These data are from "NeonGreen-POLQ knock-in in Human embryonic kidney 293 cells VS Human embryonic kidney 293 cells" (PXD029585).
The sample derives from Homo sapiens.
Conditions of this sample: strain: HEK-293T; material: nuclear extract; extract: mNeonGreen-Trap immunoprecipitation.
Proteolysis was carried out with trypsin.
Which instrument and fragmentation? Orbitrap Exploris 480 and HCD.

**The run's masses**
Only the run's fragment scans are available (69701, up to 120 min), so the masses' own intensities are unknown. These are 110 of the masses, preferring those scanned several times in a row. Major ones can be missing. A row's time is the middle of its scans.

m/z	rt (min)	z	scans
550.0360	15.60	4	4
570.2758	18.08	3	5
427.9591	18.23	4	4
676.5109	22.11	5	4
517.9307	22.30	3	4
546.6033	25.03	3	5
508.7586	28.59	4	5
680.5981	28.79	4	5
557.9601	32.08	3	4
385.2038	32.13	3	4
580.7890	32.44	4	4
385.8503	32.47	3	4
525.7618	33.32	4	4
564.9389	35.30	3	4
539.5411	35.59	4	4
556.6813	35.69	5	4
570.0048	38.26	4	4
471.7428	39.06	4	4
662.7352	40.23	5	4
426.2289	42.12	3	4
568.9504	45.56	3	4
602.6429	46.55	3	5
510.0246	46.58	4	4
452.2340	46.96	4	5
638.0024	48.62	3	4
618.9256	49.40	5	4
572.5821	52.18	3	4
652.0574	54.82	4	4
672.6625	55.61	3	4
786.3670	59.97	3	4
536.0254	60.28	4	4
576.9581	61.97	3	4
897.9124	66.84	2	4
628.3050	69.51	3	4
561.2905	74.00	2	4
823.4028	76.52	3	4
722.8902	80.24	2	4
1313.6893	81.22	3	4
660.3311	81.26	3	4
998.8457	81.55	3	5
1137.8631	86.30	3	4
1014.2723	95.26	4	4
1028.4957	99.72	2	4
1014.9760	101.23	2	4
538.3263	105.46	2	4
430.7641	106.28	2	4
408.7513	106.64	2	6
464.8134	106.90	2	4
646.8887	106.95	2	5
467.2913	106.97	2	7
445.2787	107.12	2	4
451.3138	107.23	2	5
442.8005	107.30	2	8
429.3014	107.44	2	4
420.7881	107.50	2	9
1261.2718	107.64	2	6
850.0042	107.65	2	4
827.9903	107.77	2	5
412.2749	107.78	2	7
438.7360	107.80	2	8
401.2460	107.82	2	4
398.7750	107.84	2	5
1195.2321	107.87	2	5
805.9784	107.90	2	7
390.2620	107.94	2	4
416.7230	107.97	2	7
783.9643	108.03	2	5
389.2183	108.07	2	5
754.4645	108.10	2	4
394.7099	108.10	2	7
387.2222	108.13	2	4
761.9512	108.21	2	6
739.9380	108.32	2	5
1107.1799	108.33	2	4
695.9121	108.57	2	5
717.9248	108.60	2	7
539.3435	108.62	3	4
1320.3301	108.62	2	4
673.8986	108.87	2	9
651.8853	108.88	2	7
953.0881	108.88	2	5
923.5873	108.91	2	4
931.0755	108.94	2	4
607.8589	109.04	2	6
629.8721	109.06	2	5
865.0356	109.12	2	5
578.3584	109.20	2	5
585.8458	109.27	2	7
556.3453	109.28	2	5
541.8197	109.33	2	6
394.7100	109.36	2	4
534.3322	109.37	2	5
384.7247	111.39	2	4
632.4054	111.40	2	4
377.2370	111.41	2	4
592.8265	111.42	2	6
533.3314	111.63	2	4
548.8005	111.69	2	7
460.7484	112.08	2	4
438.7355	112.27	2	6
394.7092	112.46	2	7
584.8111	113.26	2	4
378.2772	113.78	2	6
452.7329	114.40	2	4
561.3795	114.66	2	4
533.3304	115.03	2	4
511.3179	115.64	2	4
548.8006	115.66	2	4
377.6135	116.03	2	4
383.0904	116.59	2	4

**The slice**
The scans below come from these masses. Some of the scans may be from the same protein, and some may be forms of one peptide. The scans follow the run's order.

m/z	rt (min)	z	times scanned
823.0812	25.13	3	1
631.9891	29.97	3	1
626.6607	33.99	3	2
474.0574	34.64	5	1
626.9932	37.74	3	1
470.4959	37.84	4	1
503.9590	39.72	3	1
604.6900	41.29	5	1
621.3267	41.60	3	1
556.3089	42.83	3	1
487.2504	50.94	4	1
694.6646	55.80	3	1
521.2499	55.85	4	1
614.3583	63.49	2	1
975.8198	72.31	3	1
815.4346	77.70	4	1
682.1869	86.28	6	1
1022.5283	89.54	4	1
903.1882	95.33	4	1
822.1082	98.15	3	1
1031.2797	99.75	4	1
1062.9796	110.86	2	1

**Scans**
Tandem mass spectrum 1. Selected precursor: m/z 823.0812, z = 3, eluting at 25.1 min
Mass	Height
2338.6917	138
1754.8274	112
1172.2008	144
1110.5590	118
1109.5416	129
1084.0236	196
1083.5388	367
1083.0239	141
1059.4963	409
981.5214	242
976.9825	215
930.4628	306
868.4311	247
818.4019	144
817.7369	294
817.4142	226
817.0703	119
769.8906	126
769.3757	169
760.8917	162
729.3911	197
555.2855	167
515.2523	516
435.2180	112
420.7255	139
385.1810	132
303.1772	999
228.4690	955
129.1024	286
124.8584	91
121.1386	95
Candidate: TTADRHSVIQNGKENSTIPDQR
Match confidence: 90%
Fragment matches: 303.1772 y2, 385.1810 b7++, 515.2523 y4, 555.2855 b10++, 729.3911 y6, 769.3757 b14++, 817.0703 precursor-H2O+++, 817.4142 precursor-NH3+++, 868.4311 b8, 930.4628 y8, 976.9825 b18++, 981.5214 b9, 1059.4963 y9, 1083.0239 b20++

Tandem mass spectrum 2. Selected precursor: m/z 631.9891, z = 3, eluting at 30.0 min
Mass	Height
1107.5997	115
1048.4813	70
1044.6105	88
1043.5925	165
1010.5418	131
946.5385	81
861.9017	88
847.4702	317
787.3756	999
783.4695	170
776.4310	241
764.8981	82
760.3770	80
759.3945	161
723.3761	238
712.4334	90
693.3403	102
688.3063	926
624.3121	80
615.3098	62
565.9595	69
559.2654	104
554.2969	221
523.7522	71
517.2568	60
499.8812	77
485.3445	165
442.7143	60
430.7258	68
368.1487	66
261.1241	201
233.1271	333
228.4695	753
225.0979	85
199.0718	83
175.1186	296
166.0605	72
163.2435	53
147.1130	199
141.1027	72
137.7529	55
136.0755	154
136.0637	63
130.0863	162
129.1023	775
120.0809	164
Candidate: RPM(ox)ASEVPYASGM(ox)PIKK
Match confidence: 99%
Fragment matches: 129.1023 y1-H2O, 130.0863 y1-NH3, 136.0755 imm(Y), 147.1130 y1, 233.1271 PY-CO internal, 261.1241 PY internal, 442.7143 b8++, 485.3445 y4, 554.2969 y10++, 559.2654 b5, 624.3121 b6-CH4SO, 688.3063 b6, 712.4334 y7-CH4SO, 723.3761 b7-CH4SO, 776.4310 y7, 783.4695 y8-CH4SO, 787.3756 b7, 847.4702 y8, 946.5385 y9-CH4SO, 1010.5418 y9, 1043.5925 y10-CH4SO

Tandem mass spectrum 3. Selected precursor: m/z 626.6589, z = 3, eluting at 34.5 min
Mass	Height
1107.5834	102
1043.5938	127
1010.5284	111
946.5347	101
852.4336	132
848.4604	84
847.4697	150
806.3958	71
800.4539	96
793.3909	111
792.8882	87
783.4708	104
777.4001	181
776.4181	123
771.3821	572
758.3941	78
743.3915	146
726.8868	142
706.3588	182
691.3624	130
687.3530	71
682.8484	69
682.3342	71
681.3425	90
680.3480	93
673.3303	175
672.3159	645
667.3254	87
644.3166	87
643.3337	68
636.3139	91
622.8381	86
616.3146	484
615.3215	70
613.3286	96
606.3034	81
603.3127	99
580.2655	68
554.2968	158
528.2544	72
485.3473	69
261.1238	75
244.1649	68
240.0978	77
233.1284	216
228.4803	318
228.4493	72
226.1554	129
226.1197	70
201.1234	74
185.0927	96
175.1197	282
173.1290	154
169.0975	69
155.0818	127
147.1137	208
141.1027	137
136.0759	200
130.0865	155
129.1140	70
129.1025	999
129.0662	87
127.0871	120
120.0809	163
Against scan 2, the neutral mass is about 15.99 Da lighter. Shared peaks include scan 2's y1, y4, y7, y8, y9 and y10++. Shifted by that mass: that scan's b6 to 672.3159, b7 to 771.3821.
Candidate: RPMASEVPYASGM(ox)PIKK
Match confidence: 90%
Fragment matches: 129.1025 y1-H2O, 129.1140 a1, 130.0865 y1-NH3, 136.0759 imm(Y), 147.1137 y1, 485.3473 y4, 554.2968 y10++, 644.3166 a6, 672.3159 b6, 743.3915 a7, 771.3821 b7, 776.4181 y7, 783.4708 y8-CH4SO, 793.3909 b15-H2O++, 847.4697 y8, 852.4336 y16-H2O++, 946.5347 y9-CH4SO, 1010.5284 y9, 1043.5938 y10-CH4SO, 1107.5834 y10

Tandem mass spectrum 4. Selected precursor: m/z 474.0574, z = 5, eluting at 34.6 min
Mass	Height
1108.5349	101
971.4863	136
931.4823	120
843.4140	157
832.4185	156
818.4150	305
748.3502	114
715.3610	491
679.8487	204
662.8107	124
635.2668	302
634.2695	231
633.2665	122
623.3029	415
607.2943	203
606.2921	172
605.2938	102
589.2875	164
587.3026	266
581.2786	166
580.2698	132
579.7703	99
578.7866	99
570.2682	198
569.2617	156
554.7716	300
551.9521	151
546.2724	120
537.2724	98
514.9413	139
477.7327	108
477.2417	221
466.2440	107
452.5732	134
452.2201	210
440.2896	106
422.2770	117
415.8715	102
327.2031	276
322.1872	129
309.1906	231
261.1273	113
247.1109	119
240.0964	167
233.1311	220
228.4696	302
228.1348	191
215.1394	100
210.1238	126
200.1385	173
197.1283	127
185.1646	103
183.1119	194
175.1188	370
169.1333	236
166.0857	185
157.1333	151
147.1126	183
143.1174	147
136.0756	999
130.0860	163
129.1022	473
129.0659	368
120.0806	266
Candidate: QVVIQQQIAIHHQQQFQHR
Match confidence: 99%
Fragment matches: 120.0806 imm(F), 175.1188 y1, 200.1385 a2, 210.1238 b2-H2O, 228.1348 b2, 309.1906 b3-H2O, 322.1872 AIH internal, 327.2031 b3, 415.8715 y9+++, 422.2770 b4-H2O, 440.2896 b4, 477.2417 y11+++, 477.7327 y7-NH3++, 514.9413 y12+++, 554.7716 y8++, 570.2682 y4-NH3, 587.3026 y4, 623.3029 y9++, 679.8487 y10++, 715.3610 y5, 843.4140 y6, 971.4863 y7, 1108.5349 y8

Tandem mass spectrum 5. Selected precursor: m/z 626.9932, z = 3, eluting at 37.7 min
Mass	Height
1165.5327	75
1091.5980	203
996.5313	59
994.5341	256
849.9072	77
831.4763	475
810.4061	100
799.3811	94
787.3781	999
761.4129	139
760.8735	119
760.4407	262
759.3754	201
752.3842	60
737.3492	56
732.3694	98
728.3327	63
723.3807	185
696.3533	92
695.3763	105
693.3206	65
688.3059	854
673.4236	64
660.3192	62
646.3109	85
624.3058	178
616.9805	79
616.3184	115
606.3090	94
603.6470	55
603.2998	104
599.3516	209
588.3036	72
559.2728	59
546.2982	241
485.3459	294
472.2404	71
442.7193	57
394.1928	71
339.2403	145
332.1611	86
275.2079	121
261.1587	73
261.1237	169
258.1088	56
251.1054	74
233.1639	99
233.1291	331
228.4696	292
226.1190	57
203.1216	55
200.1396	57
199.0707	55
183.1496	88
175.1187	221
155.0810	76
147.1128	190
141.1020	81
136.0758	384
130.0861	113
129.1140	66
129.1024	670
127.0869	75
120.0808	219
Candidate: RPM(ox)ASEVPYASGMPIKK via the M+1 peak
Match confidence: 98%
Fragment matches: 129.1024 y1-H2O, 129.1140 a1, 130.0861 y1-NH3, 136.0758 imm(Y), 147.1128 y1, 233.1291 PY-CO internal, 261.1237 PY internal, 275.2079 y2, 332.1611 PYA internal, 339.2403 PIK internal, 394.1928 b7++, 442.7193 b8++, 472.2404 b4, 485.3459 y4, 546.2982 y10++, 559.2728 b5, 660.3192 a6, 688.3059 b6, 723.3807 b7-CH4SO, 760.4407 y7, 787.3781 b7, 831.4763 y8, 994.5341 y9, 1091.5980 y10

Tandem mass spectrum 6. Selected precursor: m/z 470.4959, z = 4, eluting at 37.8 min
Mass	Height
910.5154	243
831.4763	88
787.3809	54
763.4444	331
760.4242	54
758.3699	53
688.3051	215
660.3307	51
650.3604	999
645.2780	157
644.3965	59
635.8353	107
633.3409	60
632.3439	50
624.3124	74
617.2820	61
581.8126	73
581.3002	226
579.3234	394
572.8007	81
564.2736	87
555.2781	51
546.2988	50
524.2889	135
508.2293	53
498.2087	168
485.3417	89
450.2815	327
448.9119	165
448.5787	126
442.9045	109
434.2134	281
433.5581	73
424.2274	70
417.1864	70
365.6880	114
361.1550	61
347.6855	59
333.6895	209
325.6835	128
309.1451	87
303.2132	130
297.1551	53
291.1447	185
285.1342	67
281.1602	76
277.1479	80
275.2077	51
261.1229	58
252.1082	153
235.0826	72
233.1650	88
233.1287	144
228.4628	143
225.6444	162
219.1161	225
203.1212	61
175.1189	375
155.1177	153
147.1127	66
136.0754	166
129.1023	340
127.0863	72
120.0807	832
Candidate: RPM(ox)ASEVPYASGMPIKK via the M+1 peak
Match confidence: 80%
Fragment matches: 129.1023 y1-H2O, 136.0754 imm(Y), 147.1127 y1, 275.2077 y2, 485.3417 y4, 546.2988 y10++, 624.3124 b6-CH4SO, 688.3051 b6, 787.3809 b7, 831.4763 y8

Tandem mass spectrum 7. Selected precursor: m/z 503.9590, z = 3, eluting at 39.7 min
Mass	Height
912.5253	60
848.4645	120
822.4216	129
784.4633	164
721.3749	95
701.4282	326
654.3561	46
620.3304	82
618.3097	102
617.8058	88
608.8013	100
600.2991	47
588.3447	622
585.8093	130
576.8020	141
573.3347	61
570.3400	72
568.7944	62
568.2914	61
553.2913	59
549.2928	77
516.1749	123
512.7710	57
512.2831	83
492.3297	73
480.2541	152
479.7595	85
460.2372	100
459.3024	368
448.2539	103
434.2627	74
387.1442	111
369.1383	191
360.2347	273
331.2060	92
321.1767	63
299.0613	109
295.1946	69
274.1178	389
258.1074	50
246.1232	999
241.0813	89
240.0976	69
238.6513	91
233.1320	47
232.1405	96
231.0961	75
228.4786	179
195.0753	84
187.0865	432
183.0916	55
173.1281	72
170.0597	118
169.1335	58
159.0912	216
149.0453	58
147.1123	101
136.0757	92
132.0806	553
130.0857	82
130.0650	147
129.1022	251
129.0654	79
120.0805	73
Candidate: KHLLPVTTADLSSK
Match confidence: 90%
Fragment matches: 129.1022 y1-H2O, 130.0857 y1-NH3, 147.1123 y1, 295.1946 b5++, 321.1767 y3, 434.2627 y4, 492.3297 b4, 549.2928 y5, 620.3304 y6, 721.3749 y7, 822.4216 y8
Apparently also in the isolation window: SWEEQM(ox)IEVGRK/3 at m/z 503.24, with 274.1178 b2, 360.2347 y3, 459.3024 y4, 588.3447 y5, 701.4282 y6, 848.4645 y7

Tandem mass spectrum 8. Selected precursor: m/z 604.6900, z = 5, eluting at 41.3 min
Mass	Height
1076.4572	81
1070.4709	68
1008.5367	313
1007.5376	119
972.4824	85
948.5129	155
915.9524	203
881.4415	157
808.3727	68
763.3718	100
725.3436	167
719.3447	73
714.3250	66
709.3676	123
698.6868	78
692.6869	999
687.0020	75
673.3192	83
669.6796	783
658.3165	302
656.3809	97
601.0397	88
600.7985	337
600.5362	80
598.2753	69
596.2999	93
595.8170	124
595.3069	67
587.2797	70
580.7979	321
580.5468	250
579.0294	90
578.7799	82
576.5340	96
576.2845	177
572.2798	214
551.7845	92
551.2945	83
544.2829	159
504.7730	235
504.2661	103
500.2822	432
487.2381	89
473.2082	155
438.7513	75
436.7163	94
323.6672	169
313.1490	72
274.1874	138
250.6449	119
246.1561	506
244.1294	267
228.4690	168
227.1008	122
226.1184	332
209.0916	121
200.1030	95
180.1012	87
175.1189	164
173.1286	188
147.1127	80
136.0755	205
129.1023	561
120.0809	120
Candidate: RGDGSVPEYDPSSDRHGPATGPQGVPEVR
Match confidence: 90%
Fragment matches: 136.0755 imm(Y), 175.1189 y1, 250.6449 y4++, 274.1874 y2, 473.2082 b5, 500.2822 y4, 544.2829 a6, 572.2798 b6, 595.8170 y12-NH3++, 656.3809 y6, 687.0020 y20+++, 972.4824 y19++, 1076.4572 b10

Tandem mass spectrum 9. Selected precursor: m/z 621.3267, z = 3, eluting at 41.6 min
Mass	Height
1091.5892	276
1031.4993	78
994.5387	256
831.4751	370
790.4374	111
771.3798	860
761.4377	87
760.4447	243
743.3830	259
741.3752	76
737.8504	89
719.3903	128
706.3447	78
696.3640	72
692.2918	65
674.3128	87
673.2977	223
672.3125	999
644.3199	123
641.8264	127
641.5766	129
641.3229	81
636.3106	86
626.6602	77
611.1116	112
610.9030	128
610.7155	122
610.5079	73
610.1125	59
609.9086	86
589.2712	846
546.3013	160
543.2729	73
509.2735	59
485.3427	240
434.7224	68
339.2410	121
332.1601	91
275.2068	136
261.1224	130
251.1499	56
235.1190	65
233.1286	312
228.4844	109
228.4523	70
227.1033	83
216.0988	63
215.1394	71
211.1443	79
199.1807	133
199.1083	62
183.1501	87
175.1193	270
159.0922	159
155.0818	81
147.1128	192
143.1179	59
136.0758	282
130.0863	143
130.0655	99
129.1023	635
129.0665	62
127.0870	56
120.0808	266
Against scan 3, the neutral mass is about 16.00 Da lighter. Shared peaks include scan 3's b6, b7, y1 and y4. Moved by the same mass, divided by the ion's charge: scan 3's y8 to 831.4751, y9 to 994.5387, y10 to 1091.5892, y10++ to 546.3013.
Candidate: RPMASEVPYASGMPIKK
Match confidence: 99%
Fragment matches: 129.1023 y1-H2O, 130.0863 y1-NH3, 136.0758 imm(Y), 147.1128 y1, 183.1501 PI-CO internal, 211.1443 PI internal, 216.0988 ASG internal, 233.1286 PY-CO internal, 261.1224 PY internal, 275.2068 y2, 332.1601 PYA internal, 339.2410 PIK internal, 434.7224 b8++, 485.3427 y4, 543.2729 b5, 546.3013 y10++, 644.3199 a6, 672.3125 b6, 737.8504 b14++, 743.3830 a7, 760.4447 y7, 771.3798 b7, 831.4751 y8, 994.5387 y9, 1031.4993 b9, 1091.5892 y10

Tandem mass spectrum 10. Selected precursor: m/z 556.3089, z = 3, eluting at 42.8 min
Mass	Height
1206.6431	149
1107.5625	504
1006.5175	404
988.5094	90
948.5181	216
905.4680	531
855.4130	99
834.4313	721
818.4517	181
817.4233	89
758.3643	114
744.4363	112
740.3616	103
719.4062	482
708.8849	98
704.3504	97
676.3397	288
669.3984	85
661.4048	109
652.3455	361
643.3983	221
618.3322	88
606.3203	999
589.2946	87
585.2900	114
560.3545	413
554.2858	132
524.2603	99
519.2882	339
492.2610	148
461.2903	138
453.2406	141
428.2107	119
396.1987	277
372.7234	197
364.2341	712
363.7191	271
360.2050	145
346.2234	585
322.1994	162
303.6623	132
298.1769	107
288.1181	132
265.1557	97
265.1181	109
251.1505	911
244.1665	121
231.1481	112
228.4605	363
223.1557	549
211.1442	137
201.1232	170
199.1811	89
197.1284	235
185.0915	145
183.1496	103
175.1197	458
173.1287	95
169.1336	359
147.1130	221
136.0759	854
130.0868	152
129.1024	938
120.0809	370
Candidate: HLLPVTTADLSSKER
Match confidence: 99%
Fragment matches: 169.1336 PV-CO internal, 173.1287 VT-CO internal, 175.1197 y1, 183.1496 LP-CO internal, 197.1284 PV internal, 201.1232 VT internal, 211.1442 LP internal, 223.1557 a2, 231.1481 b4++, 251.1505 b2, 288.1181 TAD internal, 298.1769 PVT internal, 303.6623 y5++, 322.1994 b6-H2O++, 346.2234 b3-H2O, 360.2050 y6++, 364.2341 b3, 372.7234 b7-H2O++, 453.2406 y8++, 461.2903 b4, 519.2882 y4, 554.2858 y10++, 560.3545 b5, 585.2900 PVTTAD internal, 589.2946 y5-NH3, 606.3203 y5, 618.3322 b12++, 643.3983 b6-H2O, 652.3455 y12++, 661.4048 b6, 708.8849 y13++, 719.4062 y6, 744.4363 b7-H2O, 834.4313 y7, 905.4680 y8, 948.5181 b9, 988.5094 y9-H2O, 1006.5175 y9, 1107.5625 y10, 1206.6431 y11

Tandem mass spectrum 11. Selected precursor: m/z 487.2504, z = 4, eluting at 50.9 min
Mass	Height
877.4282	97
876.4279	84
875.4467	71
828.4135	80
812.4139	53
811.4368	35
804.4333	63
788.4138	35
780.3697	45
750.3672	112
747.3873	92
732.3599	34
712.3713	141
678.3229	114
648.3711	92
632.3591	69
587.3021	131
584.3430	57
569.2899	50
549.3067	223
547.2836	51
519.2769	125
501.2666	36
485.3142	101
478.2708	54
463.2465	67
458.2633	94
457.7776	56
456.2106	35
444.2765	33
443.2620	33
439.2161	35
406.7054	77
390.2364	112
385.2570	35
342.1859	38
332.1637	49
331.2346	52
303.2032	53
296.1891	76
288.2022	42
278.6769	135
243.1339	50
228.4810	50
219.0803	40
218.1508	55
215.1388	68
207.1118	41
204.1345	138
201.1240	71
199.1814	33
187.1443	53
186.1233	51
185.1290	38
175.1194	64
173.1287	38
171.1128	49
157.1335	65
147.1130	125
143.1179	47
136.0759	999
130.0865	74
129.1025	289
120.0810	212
Candidate: LRHFEELETIMDREK
Match confidence: 90%
Fragment matches: 120.0810 imm(F), 129.1025 y1-H2O, 130.0865 y1-NH3, 147.1130 y1, 342.1859 b5++, 406.7054 b6++, 463.2465 b7++, 547.2836 y4, 569.2899 b9-H2O++, 678.3229 y5, 812.4139 b6
Apparently also in the isolation window: KSEIEYYAM(ox)LAK/3 at m/z 487.91, with 218.1508 y2, 331.2346 y3, 458.2633 b4, 478.2708 y4, 549.3067 y5, 587.3021 b5, 712.3713 y6, 750.3672 b6

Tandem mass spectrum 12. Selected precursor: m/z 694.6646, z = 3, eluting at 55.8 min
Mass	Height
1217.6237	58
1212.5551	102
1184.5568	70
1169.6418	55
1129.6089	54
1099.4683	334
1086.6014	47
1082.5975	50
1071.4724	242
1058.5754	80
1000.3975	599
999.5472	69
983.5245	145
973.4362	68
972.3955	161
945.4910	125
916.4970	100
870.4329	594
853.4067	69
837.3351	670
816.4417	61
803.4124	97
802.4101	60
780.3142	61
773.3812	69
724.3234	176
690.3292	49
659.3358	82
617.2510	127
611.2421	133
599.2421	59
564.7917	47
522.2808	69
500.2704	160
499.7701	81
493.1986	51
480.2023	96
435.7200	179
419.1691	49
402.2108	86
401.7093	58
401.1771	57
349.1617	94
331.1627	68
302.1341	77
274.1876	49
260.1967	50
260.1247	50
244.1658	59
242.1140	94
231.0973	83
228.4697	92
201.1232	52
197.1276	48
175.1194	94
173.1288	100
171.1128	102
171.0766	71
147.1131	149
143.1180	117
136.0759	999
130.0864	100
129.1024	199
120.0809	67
Candidate: REDESYGYVLPNHMMLK
Match confidence: 99%
Fragment matches: 129.1024 y1-H2O, 130.0864 y1-NH3, 136.0759 imm(Y), 147.1131 y1, 260.1967 y2, 349.1617 PNH internal, 401.1771 b3, 419.1691 b7++, 435.7200 y7++, 480.2023 PNHM internal, 522.2808 y4, 599.2421 b5-H2O, 611.2421 PNHMM internal, 617.2510 b5, 659.3358 y5, 724.3234 PNHMML internal, 773.3812 y6, 780.3142 b6, 837.3351 b7, 853.4067 y7-NH3, 870.4329 y7, 983.5245 y8, 1000.3975 b8, 1071.4724 a9, 1082.5975 y9, 1099.4683 b9, 1184.5568 a10, 1212.5551 b10

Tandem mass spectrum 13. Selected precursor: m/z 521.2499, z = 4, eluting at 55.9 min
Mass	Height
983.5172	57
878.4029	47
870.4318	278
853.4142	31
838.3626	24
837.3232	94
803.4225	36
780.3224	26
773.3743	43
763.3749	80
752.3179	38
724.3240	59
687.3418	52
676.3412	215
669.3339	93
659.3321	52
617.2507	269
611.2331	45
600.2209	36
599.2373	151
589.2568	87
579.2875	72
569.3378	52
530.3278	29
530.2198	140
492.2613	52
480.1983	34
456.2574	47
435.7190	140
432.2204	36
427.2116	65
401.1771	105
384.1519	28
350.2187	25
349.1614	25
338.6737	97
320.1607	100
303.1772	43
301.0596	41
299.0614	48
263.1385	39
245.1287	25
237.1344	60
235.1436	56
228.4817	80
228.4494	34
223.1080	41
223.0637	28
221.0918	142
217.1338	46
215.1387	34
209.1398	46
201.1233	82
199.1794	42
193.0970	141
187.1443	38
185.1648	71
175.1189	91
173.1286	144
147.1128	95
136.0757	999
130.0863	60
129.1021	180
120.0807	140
Same neutral mass as scan 12, in a different charge state and at about the same time. The peaks in common include that scan's b5, b6, y1, y5, y6, y7, y7++ and y8.
Candidate: REDESYGYVLPNHMMLK
Match confidence: 99%
Fragment matches: 129.1021 y1-H2O, 130.0863 y1-NH3, 136.0757 imm(Y), 147.1128 y1, 193.0970 YG-CO internal, 221.0918 YG internal, 235.1436 YV-CO internal, 263.1385 YV internal, 320.1607 GYV internal, 349.1614 PNH internal, 384.1519 b3-NH3, 401.1771 b3, 435.7190 y7++, 480.1983 PNHM internal, 492.2613 y8++, 530.2198 b4, 589.2568 a5, 599.2373 b5-H2O, 600.2209 b5-NH3, 617.2507 b5, 659.3321 y5, 724.3240 PNHMML internal, 752.3179 a6, 773.3743 y6, 780.3224 b6, 870.4318 y7, 983.5172 y8
Apparently also in the isolation window: HVISYSLSPFEQR/3 at m/z 521.60, with 175.1189 y1, 237.1344 b2, 303.1772 y2, 350.2187 b3, 432.2204 y3, 579.2875 y4, 676.3412 y5, 687.3418 b6, 763.3749 y6

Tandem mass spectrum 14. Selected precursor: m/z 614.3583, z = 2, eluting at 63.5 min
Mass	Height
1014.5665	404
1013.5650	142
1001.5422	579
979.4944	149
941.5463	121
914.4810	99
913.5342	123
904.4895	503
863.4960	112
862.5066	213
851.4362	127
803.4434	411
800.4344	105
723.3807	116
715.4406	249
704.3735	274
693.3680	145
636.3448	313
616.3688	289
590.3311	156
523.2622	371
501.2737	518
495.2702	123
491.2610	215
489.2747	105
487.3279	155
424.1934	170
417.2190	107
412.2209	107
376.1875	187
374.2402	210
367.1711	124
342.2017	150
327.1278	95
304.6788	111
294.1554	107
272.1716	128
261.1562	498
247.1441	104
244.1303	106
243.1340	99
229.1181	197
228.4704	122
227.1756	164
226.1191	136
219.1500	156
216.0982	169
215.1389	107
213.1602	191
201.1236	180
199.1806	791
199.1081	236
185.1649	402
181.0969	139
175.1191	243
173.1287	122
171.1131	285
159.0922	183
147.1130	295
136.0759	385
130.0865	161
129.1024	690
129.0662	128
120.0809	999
Candidate: IIPTVNVGTWK
Match confidence: 99%
Fragment matches: 129.1024 y1-H2O, 130.0865 y1-NH3, 147.1130 y1, 159.0922 imm(W), 199.1806 a2, 227.1756 b2, 412.2209 PTVN internal, 491.2610 y4, 501.2737 y9++, 590.3311 y5, 704.3735 y6, 803.4434 y7, 904.4895 y8, 1001.5422 y9
Apparently also in the isolation window: TQHGVLSQQFVELINK/3 at m/z 614.34, with 261.1562 y2, 367.1711 b3, 374.2402 y3, 424.1934 b4, 487.3279 y4, 523.2622 b5, 616.3688 y5, 636.3448 b6, 715.4406 y6, 723.3807 b7, 851.4362 b8, 862.5066 y7, 979.4944 b9

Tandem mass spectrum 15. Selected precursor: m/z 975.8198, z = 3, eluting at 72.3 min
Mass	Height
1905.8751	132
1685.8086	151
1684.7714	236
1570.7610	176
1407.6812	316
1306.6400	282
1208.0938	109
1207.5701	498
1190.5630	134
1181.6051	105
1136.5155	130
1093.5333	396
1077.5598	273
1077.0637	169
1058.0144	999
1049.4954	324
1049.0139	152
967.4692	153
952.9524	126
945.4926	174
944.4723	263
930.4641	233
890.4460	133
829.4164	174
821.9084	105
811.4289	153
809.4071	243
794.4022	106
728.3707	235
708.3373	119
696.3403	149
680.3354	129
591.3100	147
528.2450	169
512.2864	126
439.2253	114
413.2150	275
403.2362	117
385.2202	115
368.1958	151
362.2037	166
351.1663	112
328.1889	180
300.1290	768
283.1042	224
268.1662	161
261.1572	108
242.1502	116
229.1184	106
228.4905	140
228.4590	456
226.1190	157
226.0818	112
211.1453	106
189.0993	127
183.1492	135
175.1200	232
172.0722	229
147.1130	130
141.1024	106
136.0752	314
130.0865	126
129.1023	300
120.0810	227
Candidate: GNQLVDLAPLGYNYTVNYTTHTQTNK
Match confidence: 99%
Fragment matches: 129.1023 y1-H2O, 130.0865 y1-NH3, 136.0752 imm(Y), 147.1130 y1, 172.0722 b2, 183.1492 PL-CO internal, 211.1453 PL internal, 229.1184 DL internal, 242.1502 QL internal, 261.1572 y2, 268.1662 PLG internal, 283.1042 b3-NH3, 300.1290 b3, 328.1889 LVD internal, 362.2037 y3, 385.2202 a4, 413.2150 b4, 512.2864 b5, 591.3100 y5, 708.3373 PLGYNY internal, 728.3707 y6, 794.4022 b8-NH3, 811.4289 b8, 829.4164 y7, 930.4641 y8, 952.9524 y16++, 1049.0139 y18-H2O++, 1049.4954 y18-NH3++, 1058.0144 y18++, 1093.5333 y9, 1207.5701 y10, 1306.6400 y11, 1407.6812 y12, 1570.7610 y13

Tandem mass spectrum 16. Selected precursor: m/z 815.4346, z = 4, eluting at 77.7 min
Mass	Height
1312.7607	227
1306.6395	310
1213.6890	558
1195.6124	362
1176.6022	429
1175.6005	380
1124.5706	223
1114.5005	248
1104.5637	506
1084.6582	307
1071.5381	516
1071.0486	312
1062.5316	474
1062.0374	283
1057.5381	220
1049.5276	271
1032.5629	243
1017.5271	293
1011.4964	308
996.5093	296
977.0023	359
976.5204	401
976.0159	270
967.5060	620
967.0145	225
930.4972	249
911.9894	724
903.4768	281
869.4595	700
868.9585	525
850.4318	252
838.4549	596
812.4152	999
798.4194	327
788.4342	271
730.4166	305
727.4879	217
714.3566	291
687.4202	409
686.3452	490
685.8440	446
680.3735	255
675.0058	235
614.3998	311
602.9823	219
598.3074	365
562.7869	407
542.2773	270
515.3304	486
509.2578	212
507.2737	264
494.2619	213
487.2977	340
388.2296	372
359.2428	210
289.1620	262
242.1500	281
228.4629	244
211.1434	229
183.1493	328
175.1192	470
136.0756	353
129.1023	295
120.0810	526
Candidate: ISTHIQTSQQALQFTDFVENDKLVGVALR
Match confidence: 99%
Fragment matches: 120.0810 imm(F), 175.1192 y1, 359.2428 y3, 515.3304 y5, 562.7869 b10++, 598.3074 b11++, 614.3998 y6, 680.3735 b6, 727.4879 y7, 730.4166 y13++, 838.4549 y15++, 903.4768 y16-NH3++, 911.9894 y16++, 967.0145 y17-H2O++, 967.5060 b26+++, 976.0159 y17++, 976.5204 y17++ isotope, 996.5093 b9, 1032.5629 y18++, 1084.6582 y10, 1124.5706 b10, 1195.6124 b11, 1213.6890 y11, 1312.7607 y12
Apparently also in the isolation window: RVETSEHFRIDGPVISESTPIAETIMASSNESLVVNR/5 at m/z 815.01, with 289.1620 y2, 388.2296 y3, 487.2977 y4, 687.4202 y6, 930.4972 y8, 1017.5271 y9, 1104.5637 y10, 1175.6005 y11, 1306.6395 y12

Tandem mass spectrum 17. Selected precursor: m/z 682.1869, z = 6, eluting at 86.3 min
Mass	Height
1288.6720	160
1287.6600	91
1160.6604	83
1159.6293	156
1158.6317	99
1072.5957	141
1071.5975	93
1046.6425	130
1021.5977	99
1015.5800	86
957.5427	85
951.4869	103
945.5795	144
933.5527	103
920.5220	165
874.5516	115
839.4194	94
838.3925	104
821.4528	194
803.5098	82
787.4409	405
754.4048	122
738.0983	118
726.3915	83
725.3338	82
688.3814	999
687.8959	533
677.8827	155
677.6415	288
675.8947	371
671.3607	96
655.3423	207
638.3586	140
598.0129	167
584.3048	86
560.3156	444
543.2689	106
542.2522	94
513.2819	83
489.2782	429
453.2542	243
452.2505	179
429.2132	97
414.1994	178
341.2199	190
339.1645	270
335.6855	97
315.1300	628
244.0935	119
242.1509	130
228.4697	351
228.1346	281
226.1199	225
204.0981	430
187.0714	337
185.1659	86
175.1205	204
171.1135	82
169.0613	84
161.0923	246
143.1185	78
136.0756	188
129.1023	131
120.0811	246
Candidate: unassigned

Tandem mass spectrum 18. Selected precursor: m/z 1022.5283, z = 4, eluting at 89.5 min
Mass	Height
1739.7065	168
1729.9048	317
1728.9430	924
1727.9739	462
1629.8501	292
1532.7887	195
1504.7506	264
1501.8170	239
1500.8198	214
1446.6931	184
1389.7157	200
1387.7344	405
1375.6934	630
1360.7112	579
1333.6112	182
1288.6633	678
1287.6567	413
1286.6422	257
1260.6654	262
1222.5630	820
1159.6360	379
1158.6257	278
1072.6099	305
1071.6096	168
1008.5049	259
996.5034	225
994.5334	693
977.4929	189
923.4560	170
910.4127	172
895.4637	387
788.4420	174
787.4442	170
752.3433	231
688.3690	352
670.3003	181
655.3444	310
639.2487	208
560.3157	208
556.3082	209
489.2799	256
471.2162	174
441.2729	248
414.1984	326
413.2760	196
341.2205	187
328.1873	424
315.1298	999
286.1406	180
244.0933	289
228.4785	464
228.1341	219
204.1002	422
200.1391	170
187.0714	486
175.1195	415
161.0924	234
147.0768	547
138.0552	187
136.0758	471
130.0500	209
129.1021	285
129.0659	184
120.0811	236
Candidate: unknown

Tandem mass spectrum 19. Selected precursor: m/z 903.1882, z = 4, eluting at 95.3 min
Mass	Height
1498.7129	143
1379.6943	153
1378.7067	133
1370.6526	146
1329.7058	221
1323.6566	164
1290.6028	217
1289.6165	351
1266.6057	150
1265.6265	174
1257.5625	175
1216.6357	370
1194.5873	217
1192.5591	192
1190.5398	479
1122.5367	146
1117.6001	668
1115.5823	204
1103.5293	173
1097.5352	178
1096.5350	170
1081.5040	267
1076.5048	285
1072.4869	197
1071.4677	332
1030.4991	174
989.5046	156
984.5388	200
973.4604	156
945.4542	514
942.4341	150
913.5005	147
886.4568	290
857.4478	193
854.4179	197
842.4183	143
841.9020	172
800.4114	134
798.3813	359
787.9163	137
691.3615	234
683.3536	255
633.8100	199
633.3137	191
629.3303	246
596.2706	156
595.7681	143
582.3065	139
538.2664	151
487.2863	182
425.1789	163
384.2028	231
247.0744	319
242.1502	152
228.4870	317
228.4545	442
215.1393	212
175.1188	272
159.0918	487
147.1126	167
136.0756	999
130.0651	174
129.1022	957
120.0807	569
Candidate: VFHGADSDIEWLQKDFGLYVVNMFDTHQAAR
Match confidence: 99%
Fragment matches: 120.0807 imm(F), 136.0756 imm(Y), 159.0918 imm(W), 175.1188 y1, 228.4545 y6+++, 242.1502 LQ internal, 384.2028 b3, 582.3065 y5, 595.7681 y10++, 596.2706 y10++ isotope, 683.3536 y6, 798.3813 y7, 942.4341 b9, 945.4542 y8, 973.4604 b17++, 1071.4677 b10, 1076.5048 y9, 1190.5398 y10, 1257.5625 b11, 1289.6165 y11, 1370.6526 b12, 1498.7129 b13

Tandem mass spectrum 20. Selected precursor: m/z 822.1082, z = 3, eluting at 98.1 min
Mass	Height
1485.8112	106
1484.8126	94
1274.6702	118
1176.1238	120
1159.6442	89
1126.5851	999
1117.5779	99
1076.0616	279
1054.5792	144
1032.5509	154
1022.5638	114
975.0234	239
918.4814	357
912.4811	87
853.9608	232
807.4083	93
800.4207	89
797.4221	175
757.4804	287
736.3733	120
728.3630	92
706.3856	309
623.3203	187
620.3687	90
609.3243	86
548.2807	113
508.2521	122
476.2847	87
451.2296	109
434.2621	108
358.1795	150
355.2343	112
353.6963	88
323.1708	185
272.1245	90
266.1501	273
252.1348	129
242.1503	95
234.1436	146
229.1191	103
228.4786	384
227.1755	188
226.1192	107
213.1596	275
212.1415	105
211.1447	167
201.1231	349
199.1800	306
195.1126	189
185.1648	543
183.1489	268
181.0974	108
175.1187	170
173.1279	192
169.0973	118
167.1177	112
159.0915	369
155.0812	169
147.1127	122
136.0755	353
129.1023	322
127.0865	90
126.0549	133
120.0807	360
Candidate: IVTSDLEIVNILERSPESFFR
Match confidence: 90%
Fragment matches: 120.0807 imm(F), 175.1187 y1, 185.1648 a2, 213.1596 b2, 797.4221 y13++, 853.9608 y14++, 918.4814 y15++, 975.0234 y16++, 1032.5509 y17++, 1076.0616 y18++, 1117.5779 y19-H2O++, 1126.5851 y19++, 1176.1238 y20++

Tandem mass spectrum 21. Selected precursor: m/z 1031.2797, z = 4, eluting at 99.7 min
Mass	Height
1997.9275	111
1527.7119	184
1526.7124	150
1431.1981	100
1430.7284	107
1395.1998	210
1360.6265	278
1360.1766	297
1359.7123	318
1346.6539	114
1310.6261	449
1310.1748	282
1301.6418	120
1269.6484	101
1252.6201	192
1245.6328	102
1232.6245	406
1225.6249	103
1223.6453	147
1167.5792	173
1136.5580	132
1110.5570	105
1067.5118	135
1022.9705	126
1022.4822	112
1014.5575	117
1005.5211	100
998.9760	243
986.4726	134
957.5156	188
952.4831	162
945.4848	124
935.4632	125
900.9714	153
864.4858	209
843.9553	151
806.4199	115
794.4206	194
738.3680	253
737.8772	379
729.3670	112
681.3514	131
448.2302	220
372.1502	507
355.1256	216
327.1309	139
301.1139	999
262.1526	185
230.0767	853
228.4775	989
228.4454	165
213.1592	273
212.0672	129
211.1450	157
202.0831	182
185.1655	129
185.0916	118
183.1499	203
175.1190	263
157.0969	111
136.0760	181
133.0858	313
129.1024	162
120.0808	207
Candidate: VLISNHVTPFDHNIVNLLTTCSTPLLNSPPSFVCWSR
Match confidence: 90%
Fragment matches: 120.0808 imm(F), 175.1190 y1, 185.1655 a2, 213.1592 b2, 262.1526 y2, 448.2302 y3, 729.3670 b13-NH3++, 737.8772 b13++, 794.4206 b14++, 843.9553 b15++, 864.4858 b8, 900.9714 b16++, 957.5156 b17++, 1223.6453 b11, 1225.6249 b34+++

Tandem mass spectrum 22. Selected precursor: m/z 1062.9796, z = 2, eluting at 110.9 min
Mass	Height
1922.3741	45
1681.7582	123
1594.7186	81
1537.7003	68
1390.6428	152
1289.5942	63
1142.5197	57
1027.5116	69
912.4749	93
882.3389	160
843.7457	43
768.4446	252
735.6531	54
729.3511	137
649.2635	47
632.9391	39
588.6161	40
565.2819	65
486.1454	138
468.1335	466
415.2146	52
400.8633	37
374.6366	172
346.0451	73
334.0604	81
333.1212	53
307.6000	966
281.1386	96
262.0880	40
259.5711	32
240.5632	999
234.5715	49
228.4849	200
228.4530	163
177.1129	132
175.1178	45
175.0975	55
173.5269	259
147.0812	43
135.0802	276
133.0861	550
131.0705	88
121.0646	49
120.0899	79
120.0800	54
Candidate: unknown

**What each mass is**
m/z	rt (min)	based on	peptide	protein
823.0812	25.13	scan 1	TTADRHSVIQNGKENSTIPDQR	MARK3
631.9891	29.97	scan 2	RPM(ox)ASEVPYASGM(ox)PIKK	a variant or close relative of PIP5K1A
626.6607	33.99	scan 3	RPMASEVPYASGM(ox)PIKK	a variant or close relative of PIP5K1A
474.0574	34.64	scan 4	QVVIQQQIAIHHQQQFQHR	PHC1
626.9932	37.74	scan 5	RPM(ox)ASEVPYASGMPIKK via the M+1 peak	a variant or close relative of PIP5K1A
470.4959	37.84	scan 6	RPM(ox)ASEVPYASGMPIKK via the M+1 peak (uncertain)	a variant or close relative of PIP5K1A, if the peptide is right
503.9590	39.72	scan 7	KHLLPVTTADLSSK	SLC35E1
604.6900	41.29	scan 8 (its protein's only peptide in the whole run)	RGDGSVPEYDPSSDRHGPATGPQGVPEVR	MAGI1 (rests on one peptide)
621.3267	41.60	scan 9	RPMASEVPYASGMPIKK	a variant or close relative of PIP5K1A
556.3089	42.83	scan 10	HLLPVTTADLSSKER	SLC35E1
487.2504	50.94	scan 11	LRHFEELETIMDREK	SMARCC1
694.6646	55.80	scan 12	REDESYGYVLPNHMMLK	EXOSC10
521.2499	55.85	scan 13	REDESYGYVLPNHMMLK	EXOSC10
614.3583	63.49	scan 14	IIPTVNVGTWK	DCLRE1A
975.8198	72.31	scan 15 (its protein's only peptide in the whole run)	GNQLVDLAPLGYNYTVNYTTHTQTNK	DTX2 (rests on one peptide)
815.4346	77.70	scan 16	ISTHIQTSQQALQFTDFVENDKLVGVALR	DCLRE1A
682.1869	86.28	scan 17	unlabelled	-
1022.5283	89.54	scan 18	unlabelled	-
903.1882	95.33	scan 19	VFHGADSDIEWLQKDFGLYVVNMFDTHQAAR	EXOSC10
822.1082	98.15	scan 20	IVTSDLEIVNILERSPESFFR	MTERF1
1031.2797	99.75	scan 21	VLISNHVTPFDHNIVNLLTTCSTPLLNSPPSFVCWSR	AUP1
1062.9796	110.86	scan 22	unlabelled	-

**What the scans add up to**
- Scans 7 and 10: 2 peptides of Solute carrier family 35 member E1 (SLC35E1, Q96K37). These scans cover residues 345-360 of its 410 residues.
- Scans 12, 13 and 19: 2 peptides of Exosome complex component 10 (EXOSC10, Q01780). These scans cover residues 364-394 and 523-539 of its 885 residues.
- Scans 14 and 16: 2 peptides of DNA cross-link repair 1A protein (DCLRE1A, Q6PJP8). These scans cover residues 248-276 and 1012-1022 of its 1040 residues.